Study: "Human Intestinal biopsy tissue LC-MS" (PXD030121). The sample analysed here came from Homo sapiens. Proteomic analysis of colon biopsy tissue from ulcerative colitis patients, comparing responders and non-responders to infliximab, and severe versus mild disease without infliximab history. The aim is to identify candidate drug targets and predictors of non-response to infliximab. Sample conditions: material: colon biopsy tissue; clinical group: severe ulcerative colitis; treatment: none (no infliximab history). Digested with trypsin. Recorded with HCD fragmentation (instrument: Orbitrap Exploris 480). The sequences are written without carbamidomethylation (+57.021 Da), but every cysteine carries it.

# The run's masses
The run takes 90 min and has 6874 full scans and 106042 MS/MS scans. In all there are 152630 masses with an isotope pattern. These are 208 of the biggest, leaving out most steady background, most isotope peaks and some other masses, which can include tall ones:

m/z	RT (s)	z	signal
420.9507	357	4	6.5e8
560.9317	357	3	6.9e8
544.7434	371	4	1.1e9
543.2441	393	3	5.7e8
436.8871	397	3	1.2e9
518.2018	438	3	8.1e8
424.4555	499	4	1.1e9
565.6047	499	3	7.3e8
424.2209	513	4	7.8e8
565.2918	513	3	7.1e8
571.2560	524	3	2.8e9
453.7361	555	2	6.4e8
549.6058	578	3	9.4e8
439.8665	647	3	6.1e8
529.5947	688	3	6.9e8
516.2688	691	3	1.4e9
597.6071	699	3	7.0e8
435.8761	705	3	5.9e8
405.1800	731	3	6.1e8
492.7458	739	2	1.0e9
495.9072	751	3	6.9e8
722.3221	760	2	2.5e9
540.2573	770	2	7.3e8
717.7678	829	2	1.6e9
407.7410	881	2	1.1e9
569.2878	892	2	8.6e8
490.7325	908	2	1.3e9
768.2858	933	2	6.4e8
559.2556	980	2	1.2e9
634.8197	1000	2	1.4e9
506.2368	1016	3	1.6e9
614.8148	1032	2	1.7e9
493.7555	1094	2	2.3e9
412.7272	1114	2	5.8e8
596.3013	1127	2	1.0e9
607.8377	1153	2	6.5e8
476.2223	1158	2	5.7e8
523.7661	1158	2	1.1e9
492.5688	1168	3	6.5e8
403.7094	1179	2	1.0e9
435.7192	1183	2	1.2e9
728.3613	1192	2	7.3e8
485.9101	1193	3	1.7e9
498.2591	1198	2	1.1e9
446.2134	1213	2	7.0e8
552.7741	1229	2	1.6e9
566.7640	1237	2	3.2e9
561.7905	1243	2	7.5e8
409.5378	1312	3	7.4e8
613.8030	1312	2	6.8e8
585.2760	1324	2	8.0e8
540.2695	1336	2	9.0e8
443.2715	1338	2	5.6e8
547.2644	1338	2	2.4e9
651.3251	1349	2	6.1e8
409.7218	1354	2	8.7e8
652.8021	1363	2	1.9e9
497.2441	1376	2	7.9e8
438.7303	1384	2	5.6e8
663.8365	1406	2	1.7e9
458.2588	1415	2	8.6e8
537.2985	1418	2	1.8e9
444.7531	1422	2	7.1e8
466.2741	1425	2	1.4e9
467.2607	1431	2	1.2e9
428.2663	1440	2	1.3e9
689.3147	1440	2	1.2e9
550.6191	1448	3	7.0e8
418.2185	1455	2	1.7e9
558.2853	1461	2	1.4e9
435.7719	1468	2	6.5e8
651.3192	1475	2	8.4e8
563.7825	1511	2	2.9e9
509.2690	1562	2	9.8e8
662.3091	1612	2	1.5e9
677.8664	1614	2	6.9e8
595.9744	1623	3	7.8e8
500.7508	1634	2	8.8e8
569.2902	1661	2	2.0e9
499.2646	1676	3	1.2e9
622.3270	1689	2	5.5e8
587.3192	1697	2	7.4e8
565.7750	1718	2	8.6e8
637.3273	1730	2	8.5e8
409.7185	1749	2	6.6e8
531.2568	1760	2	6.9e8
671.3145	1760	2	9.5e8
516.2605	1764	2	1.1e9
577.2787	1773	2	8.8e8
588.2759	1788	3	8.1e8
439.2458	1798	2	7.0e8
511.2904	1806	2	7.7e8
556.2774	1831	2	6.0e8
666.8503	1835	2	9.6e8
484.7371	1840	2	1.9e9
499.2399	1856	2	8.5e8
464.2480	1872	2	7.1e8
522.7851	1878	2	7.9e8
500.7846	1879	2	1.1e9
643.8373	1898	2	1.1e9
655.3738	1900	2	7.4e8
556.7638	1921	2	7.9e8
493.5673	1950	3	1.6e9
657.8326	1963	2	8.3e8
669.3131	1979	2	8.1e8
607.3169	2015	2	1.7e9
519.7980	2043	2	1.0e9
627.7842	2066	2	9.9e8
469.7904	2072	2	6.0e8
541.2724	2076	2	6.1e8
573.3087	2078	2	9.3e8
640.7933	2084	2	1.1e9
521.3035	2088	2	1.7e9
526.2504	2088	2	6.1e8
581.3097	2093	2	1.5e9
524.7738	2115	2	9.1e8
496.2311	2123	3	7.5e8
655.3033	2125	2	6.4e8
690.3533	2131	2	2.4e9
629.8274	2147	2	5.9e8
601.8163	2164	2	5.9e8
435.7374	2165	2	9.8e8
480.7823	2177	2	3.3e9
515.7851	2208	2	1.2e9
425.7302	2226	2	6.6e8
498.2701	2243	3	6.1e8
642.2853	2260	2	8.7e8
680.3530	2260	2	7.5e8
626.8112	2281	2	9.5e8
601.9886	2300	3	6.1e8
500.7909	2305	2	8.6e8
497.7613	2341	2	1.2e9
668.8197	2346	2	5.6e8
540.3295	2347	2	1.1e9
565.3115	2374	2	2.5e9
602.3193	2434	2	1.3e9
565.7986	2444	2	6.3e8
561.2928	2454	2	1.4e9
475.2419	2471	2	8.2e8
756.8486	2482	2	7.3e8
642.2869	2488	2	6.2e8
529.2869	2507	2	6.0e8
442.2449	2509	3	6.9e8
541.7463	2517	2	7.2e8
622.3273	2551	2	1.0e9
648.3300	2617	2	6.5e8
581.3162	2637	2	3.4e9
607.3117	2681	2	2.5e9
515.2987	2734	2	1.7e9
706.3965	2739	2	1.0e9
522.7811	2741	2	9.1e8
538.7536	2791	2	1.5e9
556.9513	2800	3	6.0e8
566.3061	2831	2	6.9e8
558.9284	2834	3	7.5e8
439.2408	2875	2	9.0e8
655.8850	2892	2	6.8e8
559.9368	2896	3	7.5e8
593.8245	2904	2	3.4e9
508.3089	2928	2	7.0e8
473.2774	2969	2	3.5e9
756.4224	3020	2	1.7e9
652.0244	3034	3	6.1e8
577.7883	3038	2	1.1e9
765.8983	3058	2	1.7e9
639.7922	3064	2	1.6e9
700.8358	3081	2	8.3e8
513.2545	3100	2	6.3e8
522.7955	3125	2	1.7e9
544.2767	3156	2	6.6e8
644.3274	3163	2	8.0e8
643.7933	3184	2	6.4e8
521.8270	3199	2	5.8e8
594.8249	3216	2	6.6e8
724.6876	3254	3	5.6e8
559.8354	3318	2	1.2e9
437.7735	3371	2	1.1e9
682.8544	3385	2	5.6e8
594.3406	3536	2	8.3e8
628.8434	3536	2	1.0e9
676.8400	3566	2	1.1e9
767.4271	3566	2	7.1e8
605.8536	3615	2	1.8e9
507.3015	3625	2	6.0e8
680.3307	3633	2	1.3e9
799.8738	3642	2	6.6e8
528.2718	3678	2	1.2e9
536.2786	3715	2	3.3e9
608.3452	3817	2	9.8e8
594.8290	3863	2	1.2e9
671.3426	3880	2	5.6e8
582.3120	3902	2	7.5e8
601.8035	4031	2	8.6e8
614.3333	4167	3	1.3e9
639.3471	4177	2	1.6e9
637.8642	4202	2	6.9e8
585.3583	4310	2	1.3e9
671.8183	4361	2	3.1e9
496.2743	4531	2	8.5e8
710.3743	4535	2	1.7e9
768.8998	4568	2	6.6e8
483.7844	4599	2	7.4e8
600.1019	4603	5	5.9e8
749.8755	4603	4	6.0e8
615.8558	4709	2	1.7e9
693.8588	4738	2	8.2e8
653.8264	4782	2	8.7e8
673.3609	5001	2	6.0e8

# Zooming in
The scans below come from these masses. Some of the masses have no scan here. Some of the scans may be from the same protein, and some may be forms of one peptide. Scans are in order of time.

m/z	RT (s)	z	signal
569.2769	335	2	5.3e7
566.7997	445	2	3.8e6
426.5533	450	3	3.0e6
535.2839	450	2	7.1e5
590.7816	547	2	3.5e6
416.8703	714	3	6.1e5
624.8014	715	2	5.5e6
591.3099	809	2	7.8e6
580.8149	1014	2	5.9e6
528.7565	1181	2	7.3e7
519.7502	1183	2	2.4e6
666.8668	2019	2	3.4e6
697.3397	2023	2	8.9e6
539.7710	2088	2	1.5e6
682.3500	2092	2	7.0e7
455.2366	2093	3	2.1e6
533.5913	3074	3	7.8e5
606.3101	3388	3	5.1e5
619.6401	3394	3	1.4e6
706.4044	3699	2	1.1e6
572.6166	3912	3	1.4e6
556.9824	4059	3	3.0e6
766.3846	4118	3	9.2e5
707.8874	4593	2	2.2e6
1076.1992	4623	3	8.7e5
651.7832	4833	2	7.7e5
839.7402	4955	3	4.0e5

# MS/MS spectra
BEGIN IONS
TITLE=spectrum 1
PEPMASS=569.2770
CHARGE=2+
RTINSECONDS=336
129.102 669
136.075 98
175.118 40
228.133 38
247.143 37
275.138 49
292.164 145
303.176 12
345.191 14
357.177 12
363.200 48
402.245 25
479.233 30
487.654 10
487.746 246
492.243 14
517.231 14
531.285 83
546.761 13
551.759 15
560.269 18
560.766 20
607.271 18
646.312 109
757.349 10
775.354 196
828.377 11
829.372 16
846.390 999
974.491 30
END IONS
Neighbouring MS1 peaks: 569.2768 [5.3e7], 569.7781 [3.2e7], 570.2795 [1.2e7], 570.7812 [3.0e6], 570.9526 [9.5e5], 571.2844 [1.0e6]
Peak assignments:
  175.118 y1
  303.176 y2
  402.245 y3
  531.285 y4
  646.312 y5
  775.354 y6
  846.390 y7
  974.491 y8
  487.746 y8(2+)
  292.164 b2
  363.200 b3
  492.243 b4
  607.271 b5
  757.349 y6-18
  828.377 y7-18
  829.372 y7-17
  479.233 y8-17(2+)
  275.138 b2-17
  345.191 b3-18
  560.269 prec-18(2+)
  560.766 prec-17(2+)
  228.133 int VQ
  357.177 int EVQ
  136.075 imm Y
Likeliest peptide: YKAEDEVQR - 0.99
Source protein: Heat shock 70 kDa protein 1A (HSPA1A, P0DMV8) (or a close relative)

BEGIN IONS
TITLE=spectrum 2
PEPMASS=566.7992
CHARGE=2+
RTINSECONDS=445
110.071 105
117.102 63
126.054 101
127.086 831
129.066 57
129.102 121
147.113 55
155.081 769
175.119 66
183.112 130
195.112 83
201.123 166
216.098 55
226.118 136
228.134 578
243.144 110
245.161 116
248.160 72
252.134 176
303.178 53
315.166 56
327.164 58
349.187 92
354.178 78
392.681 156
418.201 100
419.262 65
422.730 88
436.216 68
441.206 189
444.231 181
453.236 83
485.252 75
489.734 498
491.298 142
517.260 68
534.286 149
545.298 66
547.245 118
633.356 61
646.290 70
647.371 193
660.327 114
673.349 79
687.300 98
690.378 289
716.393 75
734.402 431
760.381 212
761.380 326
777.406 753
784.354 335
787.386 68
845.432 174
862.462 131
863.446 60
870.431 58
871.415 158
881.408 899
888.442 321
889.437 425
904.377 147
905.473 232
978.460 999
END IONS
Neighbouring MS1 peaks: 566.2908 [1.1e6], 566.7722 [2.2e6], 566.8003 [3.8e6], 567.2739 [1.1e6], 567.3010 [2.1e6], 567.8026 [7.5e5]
Peak assignments:
  147.113 y1
  248.160 y2
  419.262 y3
  534.286 y4
  633.356 y5
  690.378 y6
  777.406 y7
  905.473 y8
  453.236 y8(2+)
  129.066 b2
  228.134 b3
  129.102 y1-18
  517.260 y4-17
  673.349 y6-17
  760.381 y7-17
  888.442 y8-17
  444.231 y8-18(2+)
  315.166 int VQS
Likeliest peptide: GAVQSGVDK(+43.01)TK - 0.90
Source protein: Perilipin-3 (PLIN3, O60664)

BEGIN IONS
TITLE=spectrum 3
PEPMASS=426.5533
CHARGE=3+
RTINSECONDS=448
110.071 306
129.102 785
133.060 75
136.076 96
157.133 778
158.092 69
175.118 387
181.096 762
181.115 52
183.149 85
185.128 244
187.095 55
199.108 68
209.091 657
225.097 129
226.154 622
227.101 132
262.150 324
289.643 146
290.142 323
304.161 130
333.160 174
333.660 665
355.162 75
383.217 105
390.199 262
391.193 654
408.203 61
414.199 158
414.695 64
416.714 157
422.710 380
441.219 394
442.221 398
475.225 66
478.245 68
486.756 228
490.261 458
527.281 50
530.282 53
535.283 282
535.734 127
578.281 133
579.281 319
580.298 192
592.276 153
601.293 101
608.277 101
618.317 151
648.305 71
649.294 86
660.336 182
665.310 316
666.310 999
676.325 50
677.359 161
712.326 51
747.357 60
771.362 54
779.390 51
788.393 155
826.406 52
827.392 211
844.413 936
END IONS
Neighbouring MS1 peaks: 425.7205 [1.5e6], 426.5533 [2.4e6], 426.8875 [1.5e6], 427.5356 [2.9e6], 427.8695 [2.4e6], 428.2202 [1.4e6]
Peak assignments:
  175.118 y1
  262.150 y2
  391.193 y3
  490.261 y4
  618.317 y5
  747.357 y6
  844.413 y7
  422.710 y7(2+)
  486.756 y8(2+)
  535.283 y9(2+)
  209.091 b2
  660.336 b6
  788.393 b7
  158.092 y1-17
  187.095 y3-18(2+)
  601.293 y5-17
  826.406 y7-18
  827.392 y7-17
  414.199 y7-17(2+)
  478.245 y8-17(2+)
  771.362 b7-17
  181.096 a2
  199.108 int PE-28
  226.154 int PK
  227.101 int PE
  355.162 int PEQ
  677.359 int PPKPEQ
Likeliest peptide: (-18.01)-EPPKPEQVESR - 0.70
Source protein: Perilipin-3 (PLIN3, O60664), if the peptide is right

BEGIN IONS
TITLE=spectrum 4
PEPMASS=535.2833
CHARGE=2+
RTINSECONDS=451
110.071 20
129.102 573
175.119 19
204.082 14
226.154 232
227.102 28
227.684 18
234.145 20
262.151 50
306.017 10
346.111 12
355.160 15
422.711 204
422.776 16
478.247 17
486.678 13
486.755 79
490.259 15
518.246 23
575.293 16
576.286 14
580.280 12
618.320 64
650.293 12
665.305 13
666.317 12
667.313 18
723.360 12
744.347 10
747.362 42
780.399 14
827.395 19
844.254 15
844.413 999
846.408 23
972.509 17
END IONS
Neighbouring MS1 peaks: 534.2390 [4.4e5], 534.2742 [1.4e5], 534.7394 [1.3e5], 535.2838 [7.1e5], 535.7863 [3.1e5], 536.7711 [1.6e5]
Peak assignments:
  175.119 y1
  262.151 y2
  490.259 y4
  618.320 y5
  747.362 y6
  844.413 y7
  422.711 y7(2+)
  972.509 y8
  486.755 y8(2+)
  226.154 b2
  827.395 y7-17
  478.247 y8-17(2+)
  227.102 int PE
  355.160 int PEQ
Likeliest peptide: PKPEQVESR - 0.99
Source protein: Perilipin-3 (PLIN3, O60664)

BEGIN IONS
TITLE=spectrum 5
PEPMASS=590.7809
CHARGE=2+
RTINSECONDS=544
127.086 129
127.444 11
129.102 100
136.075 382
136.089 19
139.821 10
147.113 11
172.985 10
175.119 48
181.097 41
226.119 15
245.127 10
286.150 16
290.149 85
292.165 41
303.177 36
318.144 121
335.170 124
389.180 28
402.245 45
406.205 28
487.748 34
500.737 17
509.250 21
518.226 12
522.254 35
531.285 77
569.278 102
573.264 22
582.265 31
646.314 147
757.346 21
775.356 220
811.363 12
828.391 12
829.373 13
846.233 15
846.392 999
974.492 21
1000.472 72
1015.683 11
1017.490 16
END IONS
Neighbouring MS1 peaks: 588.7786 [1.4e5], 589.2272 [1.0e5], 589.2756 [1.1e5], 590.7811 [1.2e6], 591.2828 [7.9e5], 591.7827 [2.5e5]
Compared with scan 1, the neutral mass is about 43.01 Da heavier. Recurring here: that scan's y1, y2, y3, y4, y5, y6 and y7. Moved by the same mass, divided by the ion's charge: that scan's b2 to 335.170, b3 to 406.205, y8 to 1017.490, y8(2+) to 509.250.
Peak assignments:
  175.119 y1
  303.177 y2
  402.245 y3
  531.285 y4
  646.314 y5
  775.356 y6
  846.392 y7
  1017.490 y8
  509.250 y8(2+)
  335.170 b2
  406.205 b3
  286.150 y2-17
  757.346 y6-18
  829.373 y7-17
  1000.472 y8-17
  500.737 y8-17(2+)
  318.144 b2-17
  389.180 b3-17
  518.226 b4-17
  582.265 prec-17(2+)
  136.075 imm Y
Likeliest peptide: YK(+43.01)AEDEVQR - 0.90
Source protein: Heat shock 70 kDa protein 1A (HSPA1A, P0DMV8) (or a close relative)

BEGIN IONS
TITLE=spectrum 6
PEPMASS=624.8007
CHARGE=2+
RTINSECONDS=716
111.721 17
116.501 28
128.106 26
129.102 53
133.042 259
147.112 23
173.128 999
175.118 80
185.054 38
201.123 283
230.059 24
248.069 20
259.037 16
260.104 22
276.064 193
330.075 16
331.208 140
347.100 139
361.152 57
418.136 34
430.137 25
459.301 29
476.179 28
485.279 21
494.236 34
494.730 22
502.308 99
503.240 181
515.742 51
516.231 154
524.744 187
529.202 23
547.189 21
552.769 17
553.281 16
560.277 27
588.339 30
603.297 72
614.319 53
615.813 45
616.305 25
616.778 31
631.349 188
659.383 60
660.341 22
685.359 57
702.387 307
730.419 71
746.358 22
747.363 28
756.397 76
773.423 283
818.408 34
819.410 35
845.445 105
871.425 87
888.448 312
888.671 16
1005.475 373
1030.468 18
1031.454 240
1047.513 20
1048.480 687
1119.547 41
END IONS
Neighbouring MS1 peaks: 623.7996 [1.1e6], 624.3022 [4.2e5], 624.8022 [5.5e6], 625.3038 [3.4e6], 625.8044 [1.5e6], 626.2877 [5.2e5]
Peak assignments:
  175.118 y1
  331.208 y3
  502.308 y4
  631.349 y5
  702.387 y6
  773.423 y7
  888.448 y8
  1048.480 y9
  524.744 y9(2+)
  201.123 b2
  361.152 b3
  476.179 b4
  485.279 y4-17
  614.319 y5-17
  685.359 y6-17
  756.397 y7-17
  871.425 y8-17
  1030.468 y9-18
  1031.454 y9-17
  515.742 y9-18(2+)
  516.231 y9-17(2+)
  529.202 b5-18
  173.128 a2
  248.069 int CD-28
  260.104 int VC
  276.064 int CD
  347.100 int CDA
  418.136 int CDAA
  133.042 imm C(cam)
Likeliest peptide: TVCDAAEK(+43.01)GVR - 0.90
Source protein: Perilipin-3 (PLIN3, O60664)

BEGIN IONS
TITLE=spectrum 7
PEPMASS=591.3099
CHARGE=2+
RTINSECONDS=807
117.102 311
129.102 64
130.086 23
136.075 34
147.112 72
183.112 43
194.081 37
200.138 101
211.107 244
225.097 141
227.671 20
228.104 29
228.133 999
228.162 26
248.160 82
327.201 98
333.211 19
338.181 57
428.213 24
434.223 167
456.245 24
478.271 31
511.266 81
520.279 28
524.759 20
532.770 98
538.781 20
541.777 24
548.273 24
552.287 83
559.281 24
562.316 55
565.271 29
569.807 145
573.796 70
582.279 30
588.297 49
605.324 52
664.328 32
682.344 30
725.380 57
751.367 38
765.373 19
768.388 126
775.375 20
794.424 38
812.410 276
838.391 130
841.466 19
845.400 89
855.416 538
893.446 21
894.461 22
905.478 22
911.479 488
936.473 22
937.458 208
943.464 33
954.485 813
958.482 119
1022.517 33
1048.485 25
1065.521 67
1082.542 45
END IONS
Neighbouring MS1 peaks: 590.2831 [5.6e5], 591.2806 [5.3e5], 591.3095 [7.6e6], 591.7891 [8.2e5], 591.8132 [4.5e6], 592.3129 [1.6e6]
Peak assignments:
  147.112 y1
  248.160 y2
  434.223 y4
  605.324 y5
  768.388 y6
  855.416 y7
  428.213 y7(2+)
  954.485 y8
  1082.542 y9
  541.777 y9(2+)
  228.133 b2
  327.201 b3
  129.102 y1-18
  130.086 y1-17
  588.297 y5-17
  751.367 y6-17
  838.391 y7-17
  936.473 y8-18
  937.458 y8-17
  1065.521 y9-17
  532.770 y9-18(2+)
  211.107 b2-17
  559.281 b5-18
  200.138 a2
  136.075 imm Y
Likeliest peptide: VQVSYK(+43.01)GETK - 0.90
Source protein: Heat shock 70 kDa protein 1A (HSPA1A, P0DMV8)

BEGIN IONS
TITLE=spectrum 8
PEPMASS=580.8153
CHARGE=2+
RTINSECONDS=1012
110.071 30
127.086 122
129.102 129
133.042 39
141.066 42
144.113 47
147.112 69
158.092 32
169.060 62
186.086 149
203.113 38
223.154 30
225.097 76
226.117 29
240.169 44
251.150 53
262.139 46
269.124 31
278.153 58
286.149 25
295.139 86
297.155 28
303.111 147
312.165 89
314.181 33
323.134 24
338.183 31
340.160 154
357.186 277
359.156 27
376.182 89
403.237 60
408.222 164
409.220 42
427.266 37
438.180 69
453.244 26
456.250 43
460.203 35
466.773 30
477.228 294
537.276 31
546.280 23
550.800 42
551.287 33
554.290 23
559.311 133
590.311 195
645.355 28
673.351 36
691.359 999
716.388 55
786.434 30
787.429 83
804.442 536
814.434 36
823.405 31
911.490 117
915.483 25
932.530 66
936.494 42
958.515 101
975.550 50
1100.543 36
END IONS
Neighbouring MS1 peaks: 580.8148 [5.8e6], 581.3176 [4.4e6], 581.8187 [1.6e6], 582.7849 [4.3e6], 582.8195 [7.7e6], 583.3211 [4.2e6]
Peak assignments:
  147.112 y1
  262.139 y2
  376.182 y3
  477.228 y4
  590.311 y5
  691.359 y6
  804.442 y7
  975.550 y8
  186.086 b2
  357.186 b3
  129.102 y1-18
  359.156 y3-17
  460.203 y4-17
  673.351 y6-18
  786.434 y7-18
  958.515 y8-17
  169.060 b2-17
  340.160 b3-17
  453.244 b4-17
  554.290 b5-17
  158.092 a2
  286.149 int NK(+43.01)
Likeliest peptide: ANK(+43.01)ITITNDK - 0.90
Source protein: Heat shock 70 kDa protein 1A (HSPA1A, P0DMV8) (or a close relative)

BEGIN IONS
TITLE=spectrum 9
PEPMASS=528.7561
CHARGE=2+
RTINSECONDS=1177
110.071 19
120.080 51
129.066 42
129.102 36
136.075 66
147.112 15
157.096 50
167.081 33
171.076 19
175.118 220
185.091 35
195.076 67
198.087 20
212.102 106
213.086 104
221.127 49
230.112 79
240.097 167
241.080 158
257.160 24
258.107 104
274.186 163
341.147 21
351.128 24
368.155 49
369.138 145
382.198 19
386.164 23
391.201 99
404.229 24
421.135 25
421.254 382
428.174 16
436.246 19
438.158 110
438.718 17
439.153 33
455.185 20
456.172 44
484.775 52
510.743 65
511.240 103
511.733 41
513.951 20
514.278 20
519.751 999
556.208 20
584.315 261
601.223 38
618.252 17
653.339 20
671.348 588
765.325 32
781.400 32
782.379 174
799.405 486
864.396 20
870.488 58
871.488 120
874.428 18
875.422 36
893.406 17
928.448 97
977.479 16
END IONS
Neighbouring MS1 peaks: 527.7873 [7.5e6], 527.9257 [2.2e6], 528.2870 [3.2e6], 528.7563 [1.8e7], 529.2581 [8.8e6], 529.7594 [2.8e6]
Peak assignments:
  175.118 y1
  274.186 y2
  421.254 y3
  584.315 y4
  671.348 y5
  799.405 y6
  928.448 y7
  258.107 b2
  386.164 b3
  257.160 y2-17
  404.229 y3-17
  653.339 y5-18
  781.400 y6-18
  782.379 y6-17
  391.201 y6-18(2+)
  240.097 b2-18
  241.080 b2-17
  368.155 b3-18
  369.138 b3-17
  455.185 b4-18
  456.172 b4-17
  618.252 b5-18
  230.112 a2
  519.751 prec-18(2+)
  120.080 imm F
  136.075 imm Y
Likeliest peptide: QEQSYFVR - 0.99
Source protein: Perilipin-3 (PLIN3, O60664)

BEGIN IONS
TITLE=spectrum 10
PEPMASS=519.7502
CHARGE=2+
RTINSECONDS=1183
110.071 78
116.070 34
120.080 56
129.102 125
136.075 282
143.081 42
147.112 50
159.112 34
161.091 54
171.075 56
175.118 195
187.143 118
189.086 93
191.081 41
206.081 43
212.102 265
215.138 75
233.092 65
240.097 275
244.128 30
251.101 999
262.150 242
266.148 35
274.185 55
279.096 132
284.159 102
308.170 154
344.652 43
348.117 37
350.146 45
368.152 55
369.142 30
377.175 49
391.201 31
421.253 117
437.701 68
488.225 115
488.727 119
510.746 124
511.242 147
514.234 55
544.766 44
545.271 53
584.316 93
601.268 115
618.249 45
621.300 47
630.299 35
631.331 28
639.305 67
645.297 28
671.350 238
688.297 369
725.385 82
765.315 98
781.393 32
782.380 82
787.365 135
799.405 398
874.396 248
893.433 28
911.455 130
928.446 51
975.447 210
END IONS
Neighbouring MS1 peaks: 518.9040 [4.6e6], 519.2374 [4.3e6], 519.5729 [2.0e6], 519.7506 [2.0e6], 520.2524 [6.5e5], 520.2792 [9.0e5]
Compared with scan 9, the neutral mass is about 18.01 Da lighter. The peaks in common include scan 9's y1, y2, y3, y4, y5 and y6. Moved by the same mass: scan 9's b2 to 240.097, b3 to 368.152.
Peak assignments:
  175.118 y1
  274.185 y2
  421.253 y3
  584.316 y4
  671.350 y5
  799.405 y6
  240.097 b2
  368.152 b3
  618.249 b5
  765.315 b6
  781.393 y6-18
  782.380 y6-17
  391.201 y6-18(2+)
  350.146 b3-18
  212.102 a2
  510.746 prec-18(2+)
  511.242 prec-17(2+)
  120.080 imm F
  136.075 imm Y
Likeliest peptide: QE(-18.01)QSYFVR - 0.70
Source protein: Perilipin-3 (PLIN3, O60664), if the peptide is right

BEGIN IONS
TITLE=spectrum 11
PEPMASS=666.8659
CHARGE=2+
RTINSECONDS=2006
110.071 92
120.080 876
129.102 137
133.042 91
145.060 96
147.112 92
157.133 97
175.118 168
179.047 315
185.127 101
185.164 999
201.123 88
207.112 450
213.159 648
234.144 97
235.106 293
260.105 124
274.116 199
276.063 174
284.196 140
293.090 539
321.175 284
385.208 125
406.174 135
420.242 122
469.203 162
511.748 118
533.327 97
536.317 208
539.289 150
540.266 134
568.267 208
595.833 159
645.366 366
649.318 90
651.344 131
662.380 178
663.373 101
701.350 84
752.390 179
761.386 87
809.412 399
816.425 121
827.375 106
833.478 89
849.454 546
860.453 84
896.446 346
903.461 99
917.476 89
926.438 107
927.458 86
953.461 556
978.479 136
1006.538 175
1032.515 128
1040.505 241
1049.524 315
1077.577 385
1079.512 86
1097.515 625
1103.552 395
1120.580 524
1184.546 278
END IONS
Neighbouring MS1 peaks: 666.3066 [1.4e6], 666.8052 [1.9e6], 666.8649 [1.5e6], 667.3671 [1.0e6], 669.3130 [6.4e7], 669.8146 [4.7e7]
Peak assignments:
  147.112 y1
  234.144 y2
  321.175 y3
  420.242 y4
  533.327 y5
  1120.580 y10
  213.159 b2
  284.196 b3
  129.102 y1-18
  1032.515 y9-17
  1103.552 y10-17
  185.164 a2
Likeliest peptide: VLADTK(+43.01)ELVSSK - 0.90
Source protein: Perilipin-3 (PLIN3, O60664)

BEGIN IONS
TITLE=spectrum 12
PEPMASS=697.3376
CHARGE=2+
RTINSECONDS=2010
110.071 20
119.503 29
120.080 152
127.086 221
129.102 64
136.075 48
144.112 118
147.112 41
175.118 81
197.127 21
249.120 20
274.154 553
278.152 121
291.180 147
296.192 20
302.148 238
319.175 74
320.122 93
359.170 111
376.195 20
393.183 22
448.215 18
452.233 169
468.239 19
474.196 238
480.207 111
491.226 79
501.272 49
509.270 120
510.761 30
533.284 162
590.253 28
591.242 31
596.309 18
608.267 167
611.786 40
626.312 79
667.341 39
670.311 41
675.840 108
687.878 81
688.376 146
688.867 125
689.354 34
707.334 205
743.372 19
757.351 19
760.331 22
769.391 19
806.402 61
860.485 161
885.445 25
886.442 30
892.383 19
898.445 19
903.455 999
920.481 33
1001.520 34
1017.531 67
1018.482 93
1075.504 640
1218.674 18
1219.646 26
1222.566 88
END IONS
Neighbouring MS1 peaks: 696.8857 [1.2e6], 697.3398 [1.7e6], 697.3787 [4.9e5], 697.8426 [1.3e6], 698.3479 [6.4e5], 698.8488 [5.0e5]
Peak assignments:
  147.112 y1
  278.152 y2
  393.183 y3
  480.207 y4
  608.267 y5
  707.334 y6
  806.402 y7
  903.455 y8
  452.233 y8(2+)
  1018.482 y9
  1075.504 y10
  1222.566 y11
  611.786 y11(2+)
  319.175 b2
  376.195 b3
  491.226 b4
  129.102 y1-18
  590.253 y5-18
  591.242 y5-17
  885.445 y8-18
  886.442 y8-17
  302.148 b2-17
  359.170 b3-17
  474.196 b4-17
  670.311 b6-17
  769.391 b7-17
  144.112 a1
  291.180 a2
  197.127 int PV
  320.122 int FGD
  626.312 int PVVQSD
  120.080 imm F
Likeliest peptide: K(+43.01)FGDPVVQSDMK - 0.90
Source protein: Heat shock 70 kDa protein 1A (HSPA1A, P0DMV8)

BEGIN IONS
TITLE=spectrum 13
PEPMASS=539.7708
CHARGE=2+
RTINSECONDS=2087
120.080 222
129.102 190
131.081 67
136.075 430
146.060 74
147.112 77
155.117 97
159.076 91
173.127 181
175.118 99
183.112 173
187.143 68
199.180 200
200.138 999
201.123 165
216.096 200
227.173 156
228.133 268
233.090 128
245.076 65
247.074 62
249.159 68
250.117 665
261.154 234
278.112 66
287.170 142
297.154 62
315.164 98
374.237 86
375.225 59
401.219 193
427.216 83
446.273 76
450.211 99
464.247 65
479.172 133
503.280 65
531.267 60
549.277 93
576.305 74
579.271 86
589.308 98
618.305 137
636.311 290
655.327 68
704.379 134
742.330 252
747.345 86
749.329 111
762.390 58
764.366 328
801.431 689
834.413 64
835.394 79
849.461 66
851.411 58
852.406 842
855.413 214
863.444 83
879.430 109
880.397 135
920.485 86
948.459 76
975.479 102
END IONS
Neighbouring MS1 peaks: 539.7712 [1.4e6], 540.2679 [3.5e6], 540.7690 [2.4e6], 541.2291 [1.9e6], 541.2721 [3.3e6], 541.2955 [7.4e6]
Peak assignments:
  175.118 y1
  450.211 y4
  549.277 y5
  636.311 y6
  764.366 y7
  159.076 b2
  216.096 b3
  315.164 b4
  531.267 y5-18
  747.345 y7-17
  297.154 b4-18
  131.081 a2
  287.170 a4
Likeliest peptide: TGGVQSVMGSR - 0.90
Source protein: Perilipin-3 (PLIN3, O60664)

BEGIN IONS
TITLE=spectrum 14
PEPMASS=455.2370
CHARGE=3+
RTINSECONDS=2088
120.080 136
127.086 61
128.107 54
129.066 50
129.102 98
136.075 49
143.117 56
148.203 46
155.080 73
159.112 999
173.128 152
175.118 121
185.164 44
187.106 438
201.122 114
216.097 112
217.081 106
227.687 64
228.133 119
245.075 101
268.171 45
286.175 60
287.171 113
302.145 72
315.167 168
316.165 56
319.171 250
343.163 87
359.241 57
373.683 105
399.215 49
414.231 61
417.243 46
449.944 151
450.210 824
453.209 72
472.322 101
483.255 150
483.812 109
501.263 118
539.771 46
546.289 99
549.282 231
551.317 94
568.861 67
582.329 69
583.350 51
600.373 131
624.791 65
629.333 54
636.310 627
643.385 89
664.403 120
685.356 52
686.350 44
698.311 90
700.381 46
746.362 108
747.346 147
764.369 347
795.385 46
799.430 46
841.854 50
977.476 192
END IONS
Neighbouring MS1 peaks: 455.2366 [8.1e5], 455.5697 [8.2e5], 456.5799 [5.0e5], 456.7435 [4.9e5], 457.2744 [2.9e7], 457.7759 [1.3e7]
Relative to scan 13, this peptide measures about 285.16 Da heavier. The peaks in common include scan 13's y1, y4, y5, y6 and y7. Moved by the same mass: scan 13's b3 to 501.263 (b6 here).
Peak assignments:
  175.118 y1
  319.171 y3
  450.210 y4
  549.282 y5
  636.310 y6
  764.369 y7
  977.476 y10
  539.771 y11(2+)
  187.106 b2
  286.175 b3
  501.263 b6
  302.145 y3-17
  746.362 y7-18
  747.346 y7-17
  373.683 y7-18(2+)
  483.255 b6-18
  582.329 b7-18
  159.112 a2
  173.128 int VT-28
  201.122 int VT
  216.097 int QS
  228.133 int VQ
  315.167 int VQS
  414.231 int VQSV
Likeliest peptide: SVVTGGVQSVMGSR - 0.99
Source protein: Perilipin-3 (PLIN3, O60664)

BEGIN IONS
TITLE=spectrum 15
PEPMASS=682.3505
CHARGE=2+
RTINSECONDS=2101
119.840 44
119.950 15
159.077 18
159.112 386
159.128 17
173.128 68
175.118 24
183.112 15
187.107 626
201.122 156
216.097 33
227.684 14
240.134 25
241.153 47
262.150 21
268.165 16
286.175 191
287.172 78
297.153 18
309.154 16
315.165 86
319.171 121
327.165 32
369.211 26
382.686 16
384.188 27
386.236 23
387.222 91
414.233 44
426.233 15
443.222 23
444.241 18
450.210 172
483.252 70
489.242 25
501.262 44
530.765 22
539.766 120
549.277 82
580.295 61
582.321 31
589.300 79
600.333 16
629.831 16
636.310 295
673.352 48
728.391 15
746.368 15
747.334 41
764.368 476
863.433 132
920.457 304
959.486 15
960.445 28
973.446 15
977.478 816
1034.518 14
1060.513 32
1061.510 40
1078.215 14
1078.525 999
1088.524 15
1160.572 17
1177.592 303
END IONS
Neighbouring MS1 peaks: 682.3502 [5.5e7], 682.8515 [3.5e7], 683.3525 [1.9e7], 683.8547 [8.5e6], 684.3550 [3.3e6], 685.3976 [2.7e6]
Same neutral mass as scan 14, in a different charge state and at about the same time. Recurring here: that scan's y1, y3, y4, y5, y6, y7, y10 and y11(2+).
Peak assignments:
  175.118 y1
  262.150 y2
  319.171 y3
  450.210 y4
  549.277 y5
  636.310 y6
  764.368 y7
  382.686 y7(2+)
  863.433 y8
  920.457 y9
  977.478 y10
  489.242 y10(2+)
  1078.525 y11
  539.766 y11(2+)
  1177.592 y12
  589.300 y12(2+)
  187.107 b2
  286.175 b3
  387.222 b4
  444.241 b5
  501.262 b6
  600.333 b7
  728.391 b8
  960.445 y10-17
  1060.513 y11-18
  530.765 y11-18(2+)
  1160.572 y12-17
  580.295 y12-18(2+)
  629.831 y13-18(2+)
  268.165 b3-18
  369.211 b4-18
  426.233 b5-18
  483.252 b6-18
  582.321 b7-18
  159.112 a2
  159.077 int TG
  173.128 int VT-28
  183.112 int VT-18
  201.122 int VT
  216.097 int QS
  297.153 int VQS-18
  315.165 int VQS
  414.233 int VQSV
  1061.510 y11-18 13C
Likeliest peptide: SVVTGGVQSVMGSR - 0.99
Source protein: Perilipin-3 (PLIN3, O60664)

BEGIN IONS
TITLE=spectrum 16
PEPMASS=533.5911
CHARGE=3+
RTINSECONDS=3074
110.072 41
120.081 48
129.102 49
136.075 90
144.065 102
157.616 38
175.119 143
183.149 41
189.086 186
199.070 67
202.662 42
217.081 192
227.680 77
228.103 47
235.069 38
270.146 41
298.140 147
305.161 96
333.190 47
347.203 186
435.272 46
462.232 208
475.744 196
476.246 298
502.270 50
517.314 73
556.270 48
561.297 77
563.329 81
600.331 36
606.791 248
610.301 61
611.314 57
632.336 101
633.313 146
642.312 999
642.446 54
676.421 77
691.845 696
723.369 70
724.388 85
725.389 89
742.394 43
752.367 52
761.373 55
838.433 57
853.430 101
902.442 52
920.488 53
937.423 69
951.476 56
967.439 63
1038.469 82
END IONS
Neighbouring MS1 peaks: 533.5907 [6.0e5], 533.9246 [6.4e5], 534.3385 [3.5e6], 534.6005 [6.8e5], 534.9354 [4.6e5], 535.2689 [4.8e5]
Peak assignments:
  175.119 y1
  347.203 y3
  462.232 y4
  561.297 y5
  632.336 y6
  556.270 y10(2+)
  606.791 y11(2+)
  642.312 y12(2+)
  691.845 y13(2+)
  217.081 b2
  967.439 b9
  1038.469 b10
  633.313 y12-18(2+)
  199.070 b2-18
  298.140 b3-18
  189.086 a2
Likeliest peptide: DTVATQLSEAVDATR and a sodium ion in place of a proton (+21.982 Da), position not fixed by the fragments - 0.90
Source protein: Perilipin-3 (PLIN3, O60664)

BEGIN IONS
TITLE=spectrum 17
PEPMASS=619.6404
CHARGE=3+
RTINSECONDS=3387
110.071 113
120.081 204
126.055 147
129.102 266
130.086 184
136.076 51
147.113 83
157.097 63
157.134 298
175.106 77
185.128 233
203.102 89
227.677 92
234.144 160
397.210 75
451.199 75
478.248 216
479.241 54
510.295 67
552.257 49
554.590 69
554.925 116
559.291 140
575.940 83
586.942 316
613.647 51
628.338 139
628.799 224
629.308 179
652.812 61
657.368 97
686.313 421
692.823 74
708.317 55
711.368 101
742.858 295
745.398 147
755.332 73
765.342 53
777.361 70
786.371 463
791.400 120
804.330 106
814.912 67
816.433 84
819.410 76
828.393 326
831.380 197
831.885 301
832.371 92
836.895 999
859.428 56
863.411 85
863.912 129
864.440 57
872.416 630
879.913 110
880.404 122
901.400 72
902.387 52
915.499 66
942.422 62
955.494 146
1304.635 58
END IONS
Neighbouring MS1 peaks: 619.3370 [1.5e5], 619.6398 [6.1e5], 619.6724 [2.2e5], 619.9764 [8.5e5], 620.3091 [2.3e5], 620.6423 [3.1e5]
Peak assignments:
  559.291 y4
  745.398 y6
  816.433 y7
  915.499 y8
  628.799 y11(2+)
  686.313 y12(2+)
  742.858 y13(2+)
  786.371 y14(2+)
  836.895 y15(2+)
  872.416 y16(2+)
  185.128 b2
  942.422 b9
  777.361 y14-18(2+)
  828.393 y15-17(2+)
  863.411 y16-18(2+)
  863.912 y16-17(2+)
  157.134 a2
  613.647 prec-18(3+)
  120.081 imm F
Likeliest peptide: IATSLDGFDVASVQQQR + a sodium ion in place of a proton (+21.982 Da) (site open) - 0.90
Source protein: Perilipin-3 (PLIN3, O60664)

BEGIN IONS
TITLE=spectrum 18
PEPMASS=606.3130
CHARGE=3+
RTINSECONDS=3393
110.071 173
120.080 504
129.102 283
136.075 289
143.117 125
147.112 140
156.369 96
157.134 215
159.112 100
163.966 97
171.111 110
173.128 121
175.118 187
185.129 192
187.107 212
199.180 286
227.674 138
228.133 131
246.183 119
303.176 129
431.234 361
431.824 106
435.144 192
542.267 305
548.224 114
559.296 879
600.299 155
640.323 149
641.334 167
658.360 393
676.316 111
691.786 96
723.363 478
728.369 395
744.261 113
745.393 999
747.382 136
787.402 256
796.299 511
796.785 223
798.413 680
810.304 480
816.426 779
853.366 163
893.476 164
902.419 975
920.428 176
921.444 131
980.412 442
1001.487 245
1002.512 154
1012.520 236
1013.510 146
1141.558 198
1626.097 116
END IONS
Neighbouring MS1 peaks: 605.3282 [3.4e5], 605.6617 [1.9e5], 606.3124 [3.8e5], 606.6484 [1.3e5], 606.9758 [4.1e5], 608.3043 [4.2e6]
Peak assignments:
  175.118 y1
  303.176 y2
  431.234 y3
  559.296 y4
  658.360 y5
  745.393 y6
  816.426 y7
  1012.520 y9
  185.129 b2
  902.419 b9
  1001.487 b10
  542.267 y4-17
  641.334 y5-17
  728.369 y6-17
  798.413 y7-18
  640.323 b7-18
  787.402 b8-18
  1141.558 b12-18
  157.134 a2
  600.299 prec-18(3+)
  143.117 int VA-28
  159.112 int SV-28
  171.111 int VA
  187.107 int SV
  228.133 int VQ
  120.080 imm F
Likeliest peptide: IATSLDGFD(-18.01)VASVQQQR - 0.30 / IAT(-18.01)SLDGFDVASVQQQR - 0.20 / IATSLD(-18.01)GFDVASVQQQR - 0.20 / IATS(-18.01)LDGFDVASVQQQR - 0.15
Source protein: Perilipin-3 (PLIN3, O60664)

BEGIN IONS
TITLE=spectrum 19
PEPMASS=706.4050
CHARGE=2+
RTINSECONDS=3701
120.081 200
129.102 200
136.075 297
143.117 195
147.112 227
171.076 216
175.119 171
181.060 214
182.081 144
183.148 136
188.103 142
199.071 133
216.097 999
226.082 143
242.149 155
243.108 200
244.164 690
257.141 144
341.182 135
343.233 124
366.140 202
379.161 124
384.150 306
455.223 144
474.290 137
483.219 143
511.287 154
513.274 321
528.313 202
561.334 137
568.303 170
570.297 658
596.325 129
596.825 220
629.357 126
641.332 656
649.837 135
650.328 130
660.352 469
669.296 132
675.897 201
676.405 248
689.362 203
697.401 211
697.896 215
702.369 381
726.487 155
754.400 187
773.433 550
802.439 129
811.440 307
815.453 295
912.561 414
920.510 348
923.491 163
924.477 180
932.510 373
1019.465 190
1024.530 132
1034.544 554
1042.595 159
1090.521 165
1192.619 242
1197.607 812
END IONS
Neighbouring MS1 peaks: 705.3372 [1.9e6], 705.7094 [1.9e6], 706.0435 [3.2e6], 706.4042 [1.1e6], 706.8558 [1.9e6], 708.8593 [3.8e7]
Peak assignments:
  147.112 y1
  244.164 y2
  343.233 y3
  726.487 y6
  912.561 y7
  243.108 b2
  129.102 y1-18
  226.082 b2-17
  384.150 b4-17
  483.219 b5-17
  669.296 b6-17
  697.401 prec-18(2+)
  697.896 prec-17(2+)
Likeliest peptide: QNTGVWLVK(+43.01)VPK - 0.90
Source protein: General transcription factor IIF subunit 2 (GTF2F2, P13984)

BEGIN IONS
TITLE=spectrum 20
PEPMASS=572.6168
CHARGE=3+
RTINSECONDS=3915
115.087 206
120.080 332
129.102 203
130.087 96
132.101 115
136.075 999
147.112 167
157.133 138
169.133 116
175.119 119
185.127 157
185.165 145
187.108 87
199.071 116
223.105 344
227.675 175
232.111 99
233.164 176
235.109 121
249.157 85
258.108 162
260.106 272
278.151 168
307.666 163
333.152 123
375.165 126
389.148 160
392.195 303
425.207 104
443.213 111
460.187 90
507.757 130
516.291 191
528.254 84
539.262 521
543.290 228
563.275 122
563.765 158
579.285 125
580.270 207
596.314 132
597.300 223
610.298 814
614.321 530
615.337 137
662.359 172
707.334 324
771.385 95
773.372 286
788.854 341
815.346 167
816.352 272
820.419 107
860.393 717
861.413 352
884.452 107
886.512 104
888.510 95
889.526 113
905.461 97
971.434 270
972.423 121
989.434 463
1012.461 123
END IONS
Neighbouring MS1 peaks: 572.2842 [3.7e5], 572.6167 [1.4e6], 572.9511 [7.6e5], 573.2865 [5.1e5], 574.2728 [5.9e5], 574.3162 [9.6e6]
Peak assignments:
  147.112 y1
  278.151 y2
  392.195 y3
  539.262 y4
  610.298 y5
  773.372 y6
  860.393 y7
  989.434 y8
  187.108 b2
  543.290 b5
  614.321 b6
  307.666 b6(2+)
  129.102 y1-18
  130.087 y1-17
  375.165 y3-17
  971.434 y8-18
  972.423 y8-17
  596.314 b6-18
  597.300 b6-17
  157.133 int AL-28
  185.127 int AL
  235.109 int YA
  333.152 int AFN
  120.080 imm F
  136.075 imm Y
Likeliest peptide: VSAK(+43.01)NALESYAFNMK - 0.85
Source protein: Heat shock 70 kDa protein 1A (HSPA1A, P0DMV8)

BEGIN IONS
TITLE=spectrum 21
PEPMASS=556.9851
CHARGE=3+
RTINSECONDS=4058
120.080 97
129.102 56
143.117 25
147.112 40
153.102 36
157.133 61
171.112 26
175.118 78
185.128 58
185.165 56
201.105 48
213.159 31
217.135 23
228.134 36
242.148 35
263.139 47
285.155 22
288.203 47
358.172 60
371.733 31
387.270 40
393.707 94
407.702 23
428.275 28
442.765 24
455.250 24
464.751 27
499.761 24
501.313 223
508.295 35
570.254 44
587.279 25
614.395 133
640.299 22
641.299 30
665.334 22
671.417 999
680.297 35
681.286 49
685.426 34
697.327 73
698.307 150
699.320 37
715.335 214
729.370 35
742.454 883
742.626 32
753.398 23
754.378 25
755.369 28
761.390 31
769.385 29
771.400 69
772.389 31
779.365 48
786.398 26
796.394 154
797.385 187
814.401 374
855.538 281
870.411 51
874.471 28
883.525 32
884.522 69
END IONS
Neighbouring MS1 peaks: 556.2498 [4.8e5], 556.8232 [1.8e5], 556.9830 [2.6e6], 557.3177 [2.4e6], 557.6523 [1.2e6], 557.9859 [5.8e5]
Peak assignments:
  175.118 y1
  288.203 y2
  387.270 y3
  501.313 y4
  614.395 y5
  671.417 y6
  742.454 y7
  371.733 y7(2+)
  855.538 y8
  428.275 y8(2+)
  587.279 b5
  715.335 b7
  358.172 b7(2+)
  814.401 b8
  407.702 b8(2+)
  499.761 b10(2+)
  570.254 b5-17
  640.299 b6-18
  697.327 b7-18
  698.307 b7-17
  796.394 b8-18
  797.385 b8-17
  143.117 int GL-28
  157.133 int IA-28
  171.112 int GL
  185.128 int IA
  185.165 int VI-28
  213.159 int VI
  228.134 int LN
  242.148 int IAG
  285.155 int GLN
Likeliest peptide: (+43.01)-QATKDAGVIAGLNVLR - 0.55 / QATK(+43.01)DAGVIAGLNVLR - 0.30
Source protein: Heat shock 70 kDa protein 1A (HSPA1A, P0DMV8) (or a close relative)

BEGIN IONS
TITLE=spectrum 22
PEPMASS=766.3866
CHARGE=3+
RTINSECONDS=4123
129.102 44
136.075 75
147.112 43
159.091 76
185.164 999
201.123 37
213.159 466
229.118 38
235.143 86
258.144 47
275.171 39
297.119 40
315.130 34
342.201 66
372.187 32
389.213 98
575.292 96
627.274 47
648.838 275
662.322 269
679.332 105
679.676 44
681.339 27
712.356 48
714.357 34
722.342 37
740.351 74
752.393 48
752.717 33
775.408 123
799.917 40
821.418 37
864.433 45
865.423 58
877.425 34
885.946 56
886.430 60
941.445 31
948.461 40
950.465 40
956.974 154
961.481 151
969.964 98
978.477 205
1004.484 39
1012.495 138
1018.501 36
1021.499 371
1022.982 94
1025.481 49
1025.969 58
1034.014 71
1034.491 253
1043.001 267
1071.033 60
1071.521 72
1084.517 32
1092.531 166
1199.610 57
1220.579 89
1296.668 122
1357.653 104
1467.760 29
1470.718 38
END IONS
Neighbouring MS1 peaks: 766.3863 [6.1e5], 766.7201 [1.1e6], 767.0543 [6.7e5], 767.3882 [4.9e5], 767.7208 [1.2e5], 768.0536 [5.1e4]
Peak assignments:
  147.112 y1
  275.171 y2
  389.213 y3
  575.292 y4
  662.322 y5
  775.408 y6
  961.481 y7
  1092.531 y8
  1220.579 y9
  1357.653 y10
  679.332 y10(2+)
  1470.718 y11
  821.418 y12(2+)
  885.946 y13(2+)
  978.477 y15(2+)
  1043.001 y16(2+)
  213.159 b2
  342.201 b3
  129.102 y1-18
  258.144 y2-17
  372.187 y3-17
  877.425 y13-17(2+)
  941.445 y14-17(2+)
  969.964 y15-17(2+)
  1034.491 y16-17(2+)
  185.164 a2
  201.123 int LS
  229.118 int VE
  297.119 int EGQ-18
  315.130 int EGQ
  159.091 imm W
Likeliest peptide: LVEGQEK(+43.01)LHQMWLSWNQK - 0.90
Source protein: Perilipin-3 (PLIN3, O60664)

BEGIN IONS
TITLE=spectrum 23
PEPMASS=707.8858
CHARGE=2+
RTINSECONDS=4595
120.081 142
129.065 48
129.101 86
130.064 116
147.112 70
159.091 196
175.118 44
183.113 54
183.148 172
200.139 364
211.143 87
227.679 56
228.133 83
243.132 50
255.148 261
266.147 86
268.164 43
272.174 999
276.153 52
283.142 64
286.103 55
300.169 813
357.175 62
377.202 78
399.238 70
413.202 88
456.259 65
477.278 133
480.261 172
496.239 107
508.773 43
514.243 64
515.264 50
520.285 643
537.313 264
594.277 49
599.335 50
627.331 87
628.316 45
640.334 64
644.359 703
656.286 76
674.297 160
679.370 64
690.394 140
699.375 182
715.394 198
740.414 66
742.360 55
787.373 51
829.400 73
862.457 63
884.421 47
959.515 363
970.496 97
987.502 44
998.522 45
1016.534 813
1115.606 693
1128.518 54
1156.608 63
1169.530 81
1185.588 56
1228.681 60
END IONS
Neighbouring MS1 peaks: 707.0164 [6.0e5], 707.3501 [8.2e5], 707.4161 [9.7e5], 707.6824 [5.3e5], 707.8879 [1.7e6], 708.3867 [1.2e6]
Peak assignments:
  147.112 y1
  276.153 y2
  377.202 y3
  644.359 y6
  715.394 y7
  862.457 y8
  959.515 y9
  480.261 y9(2+)
  1016.534 y10
  508.773 y10(2+)
  1115.606 y11
  1228.681 y12
  300.169 b2
  399.238 b3
  456.259 b4
  129.101 y1-18
  627.331 y6-17
  998.522 y10-18
  272.174 a2
  699.375 prec-17(2+)
  268.164 int PGI
  120.081 imm F
  159.091 imm W
Likeliest peptide: WLVGPFAPGITEK - 0.99
Source protein: Perilipin-3 (PLIN3, O60664)

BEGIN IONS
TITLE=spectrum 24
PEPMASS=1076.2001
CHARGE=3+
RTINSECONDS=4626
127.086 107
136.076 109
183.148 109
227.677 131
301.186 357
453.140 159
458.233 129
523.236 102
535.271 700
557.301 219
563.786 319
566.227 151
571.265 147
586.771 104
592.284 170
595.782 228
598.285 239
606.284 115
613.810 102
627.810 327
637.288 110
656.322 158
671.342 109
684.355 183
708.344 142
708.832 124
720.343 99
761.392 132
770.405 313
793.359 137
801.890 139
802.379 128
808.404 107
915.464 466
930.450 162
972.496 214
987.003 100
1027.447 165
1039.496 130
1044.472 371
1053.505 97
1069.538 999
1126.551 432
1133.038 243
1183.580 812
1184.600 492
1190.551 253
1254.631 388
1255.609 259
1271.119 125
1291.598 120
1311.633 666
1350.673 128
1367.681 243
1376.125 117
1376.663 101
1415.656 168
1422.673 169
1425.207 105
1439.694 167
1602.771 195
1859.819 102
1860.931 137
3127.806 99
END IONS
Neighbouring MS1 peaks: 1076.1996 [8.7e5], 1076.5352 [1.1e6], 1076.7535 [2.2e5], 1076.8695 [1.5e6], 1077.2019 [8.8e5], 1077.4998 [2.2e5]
Peak assignments:
  301.186 y3
  557.301 y6
  761.392 y8
  915.464 y10
  458.233 y10(2+)
  972.496 y11
  1069.538 y12
  535.271 y12(2+)
  1126.551 y13
  563.786 y13(2+)
  1183.580 y14
  1311.633 y16
  656.322 y16(2+)
  1439.694 y17
  720.343 y17(2+)
  1602.771 y18
  801.890 y18(2+)
  671.342 b5
  770.405 b6
  930.450 b7
  1044.472 b8
  571.265 b9(2+)
  1254.631 b10
  627.810 b10(2+)
  1367.681 b11
  684.355 b11(2+)
  987.003 b17(2+)
  1422.673 y17-17
  793.359 y18-17(2+)
  1027.447 b8-17
  1350.673 b11-17
  136.076 imm Y
Likeliest peptide: K(+43.01)ELEQVCNPIISGLYQGAGGPGPGGFGAQGPK - 0.85
Source protein: Heat shock 70 kDa protein 1A (HSPA1A, P0DMV8)

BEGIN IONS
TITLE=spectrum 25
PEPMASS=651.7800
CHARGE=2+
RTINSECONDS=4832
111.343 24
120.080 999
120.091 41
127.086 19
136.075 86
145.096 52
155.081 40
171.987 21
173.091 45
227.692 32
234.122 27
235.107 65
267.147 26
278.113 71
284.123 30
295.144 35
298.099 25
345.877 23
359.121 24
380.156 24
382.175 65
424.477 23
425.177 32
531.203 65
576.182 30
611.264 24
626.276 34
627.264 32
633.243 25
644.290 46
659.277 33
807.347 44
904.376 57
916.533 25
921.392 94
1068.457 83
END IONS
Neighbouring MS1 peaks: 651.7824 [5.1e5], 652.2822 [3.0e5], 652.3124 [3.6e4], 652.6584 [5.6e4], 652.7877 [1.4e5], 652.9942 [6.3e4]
Peak assignments: nothing assigned
Likeliest peptide: none found

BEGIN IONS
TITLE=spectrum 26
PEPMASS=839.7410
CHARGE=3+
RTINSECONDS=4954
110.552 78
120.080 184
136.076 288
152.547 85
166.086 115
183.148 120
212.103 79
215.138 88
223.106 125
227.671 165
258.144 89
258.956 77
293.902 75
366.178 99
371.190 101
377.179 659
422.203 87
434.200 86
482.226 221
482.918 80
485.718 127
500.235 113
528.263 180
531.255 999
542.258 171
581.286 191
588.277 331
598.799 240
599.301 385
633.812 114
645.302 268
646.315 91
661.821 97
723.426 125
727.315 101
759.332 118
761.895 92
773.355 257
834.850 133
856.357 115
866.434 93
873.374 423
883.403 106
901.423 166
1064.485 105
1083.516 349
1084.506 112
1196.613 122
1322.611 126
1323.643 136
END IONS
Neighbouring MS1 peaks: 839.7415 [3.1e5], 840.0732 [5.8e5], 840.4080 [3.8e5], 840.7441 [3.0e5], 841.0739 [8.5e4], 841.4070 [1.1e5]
Peak assignments:
  166.086 y1
  223.106 y2
  377.179 y4
  434.200 y5
  531.255 y6
  588.277 y7
  645.302 y8
  773.355 y10
  901.423 y11
  1064.485 y12
  500.235 b4
  599.301 b5
  759.332 b6
  873.374 b7
  1083.516 b9
  1196.613 b10
  482.226 b4-18
  581.286 b5-18
  856.357 b7-17
  1323.643 b12-17
  215.138 a2
  212.103 int NP
  258.144 int ISG
  366.178 int PGPGG
  371.190 int LEQ
  120.080 imm F
  136.076 imm Y
Likeliest peptide: ELEQVCNPIISGLYQGAGGPGPGGF - 0.99
Source protein: Heat shock 70 kDa protein 1A (HSPA1A, P0DMV8)

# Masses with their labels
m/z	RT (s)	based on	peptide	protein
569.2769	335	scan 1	YKAEDEVQR	HSPA1A (or a close relative)
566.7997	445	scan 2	GAVQSGVDK(+43.01)TK	PLIN3
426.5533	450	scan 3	(-18.01)-EPPKPEQVESR (uncertain)	PLIN3, if the peptide is right
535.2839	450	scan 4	PKPEQVESR	PLIN3
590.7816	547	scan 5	YK(+43.01)AEDEVQR	HSPA1A (or a close relative)
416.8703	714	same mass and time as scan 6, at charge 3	TVCDAAEK(+43.01)GVR	PLIN3
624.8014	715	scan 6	TVCDAAEK(+43.01)GVR	PLIN3
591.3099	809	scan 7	VQVSYK(+43.01)GETK	HSPA1A
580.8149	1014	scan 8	ANK(+43.01)ITITNDK	HSPA1A (or a close relative)
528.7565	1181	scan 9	QEQSYFVR	PLIN3
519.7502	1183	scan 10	QE(-18.01)QSYFVR (uncertain)	PLIN3, if the peptide is right
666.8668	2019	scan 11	VLADTK(+43.01)ELVSSK	PLIN3
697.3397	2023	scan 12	K(+43.01)FGDPVVQSDMK	HSPA1A
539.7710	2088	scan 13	TGGVQSVMGSR	PLIN3
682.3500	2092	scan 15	SVVTGGVQSVMGSR	PLIN3
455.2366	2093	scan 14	SVVTGGVQSVMGSR	PLIN3
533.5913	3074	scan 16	DTVATQLSEAVDATR and a sodium ion in place of a proton (+21.982 Da), position not fixed by the fragments	PLIN3
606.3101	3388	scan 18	IATSLDGFD(-18.01)VASVQQQR (site uncertain)	PLIN3
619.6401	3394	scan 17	IATSLDGFDVASVQQQR plus a sodium ion in place of a proton (+21.982 Da), site not determined	PLIN3
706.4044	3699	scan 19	QNTGVWLVK(+43.01)VPK	GTF2F2
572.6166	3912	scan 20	VSAK(+43.01)NALESYAFNMK	HSPA1A
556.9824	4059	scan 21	(+43.01)-QATKDAGVIAGLNVLR (site uncertain)	HSPA1A (or a close relative)
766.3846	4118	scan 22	LVEGQEK(+43.01)LHQMWLSWNQK	PLIN3
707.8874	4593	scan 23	WLVGPFAPGITEK	PLIN3
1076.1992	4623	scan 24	K(+43.01)ELEQVCNPIISGLYQGAGGPGPGGFGAQGPK	HSPA1A
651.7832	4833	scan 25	unassigned	-
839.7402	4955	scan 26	ELEQVCNPIISGLYQGAGGPGPGGF	HSPA1A

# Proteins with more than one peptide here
- Scans 1, 5, 7, 8, 12, 20, 21, 24 and 26: 8 peptides of Heat shock 70 kDa protein 1A (HSPA1A, P0DMV8). These scans cover residues 77-88, 103-112, 156-171, 498-507, 525-533, 536-550 and 597-628 of its 641 residues. 3 of the peptides could also come from a close relative.
- Scans 2, 4, 6, 9, 11, 13, 14, 15, 16, 17, 18, 22 and 23: 11 peptides of Perilipin-3 (PLIN3, O60664). These scans cover residues 58-68, 117-128, 141-180, 214-238, 290-307, 317-325 and 416-428 of its 434 residues. Scans 3 and 10 may belong here too.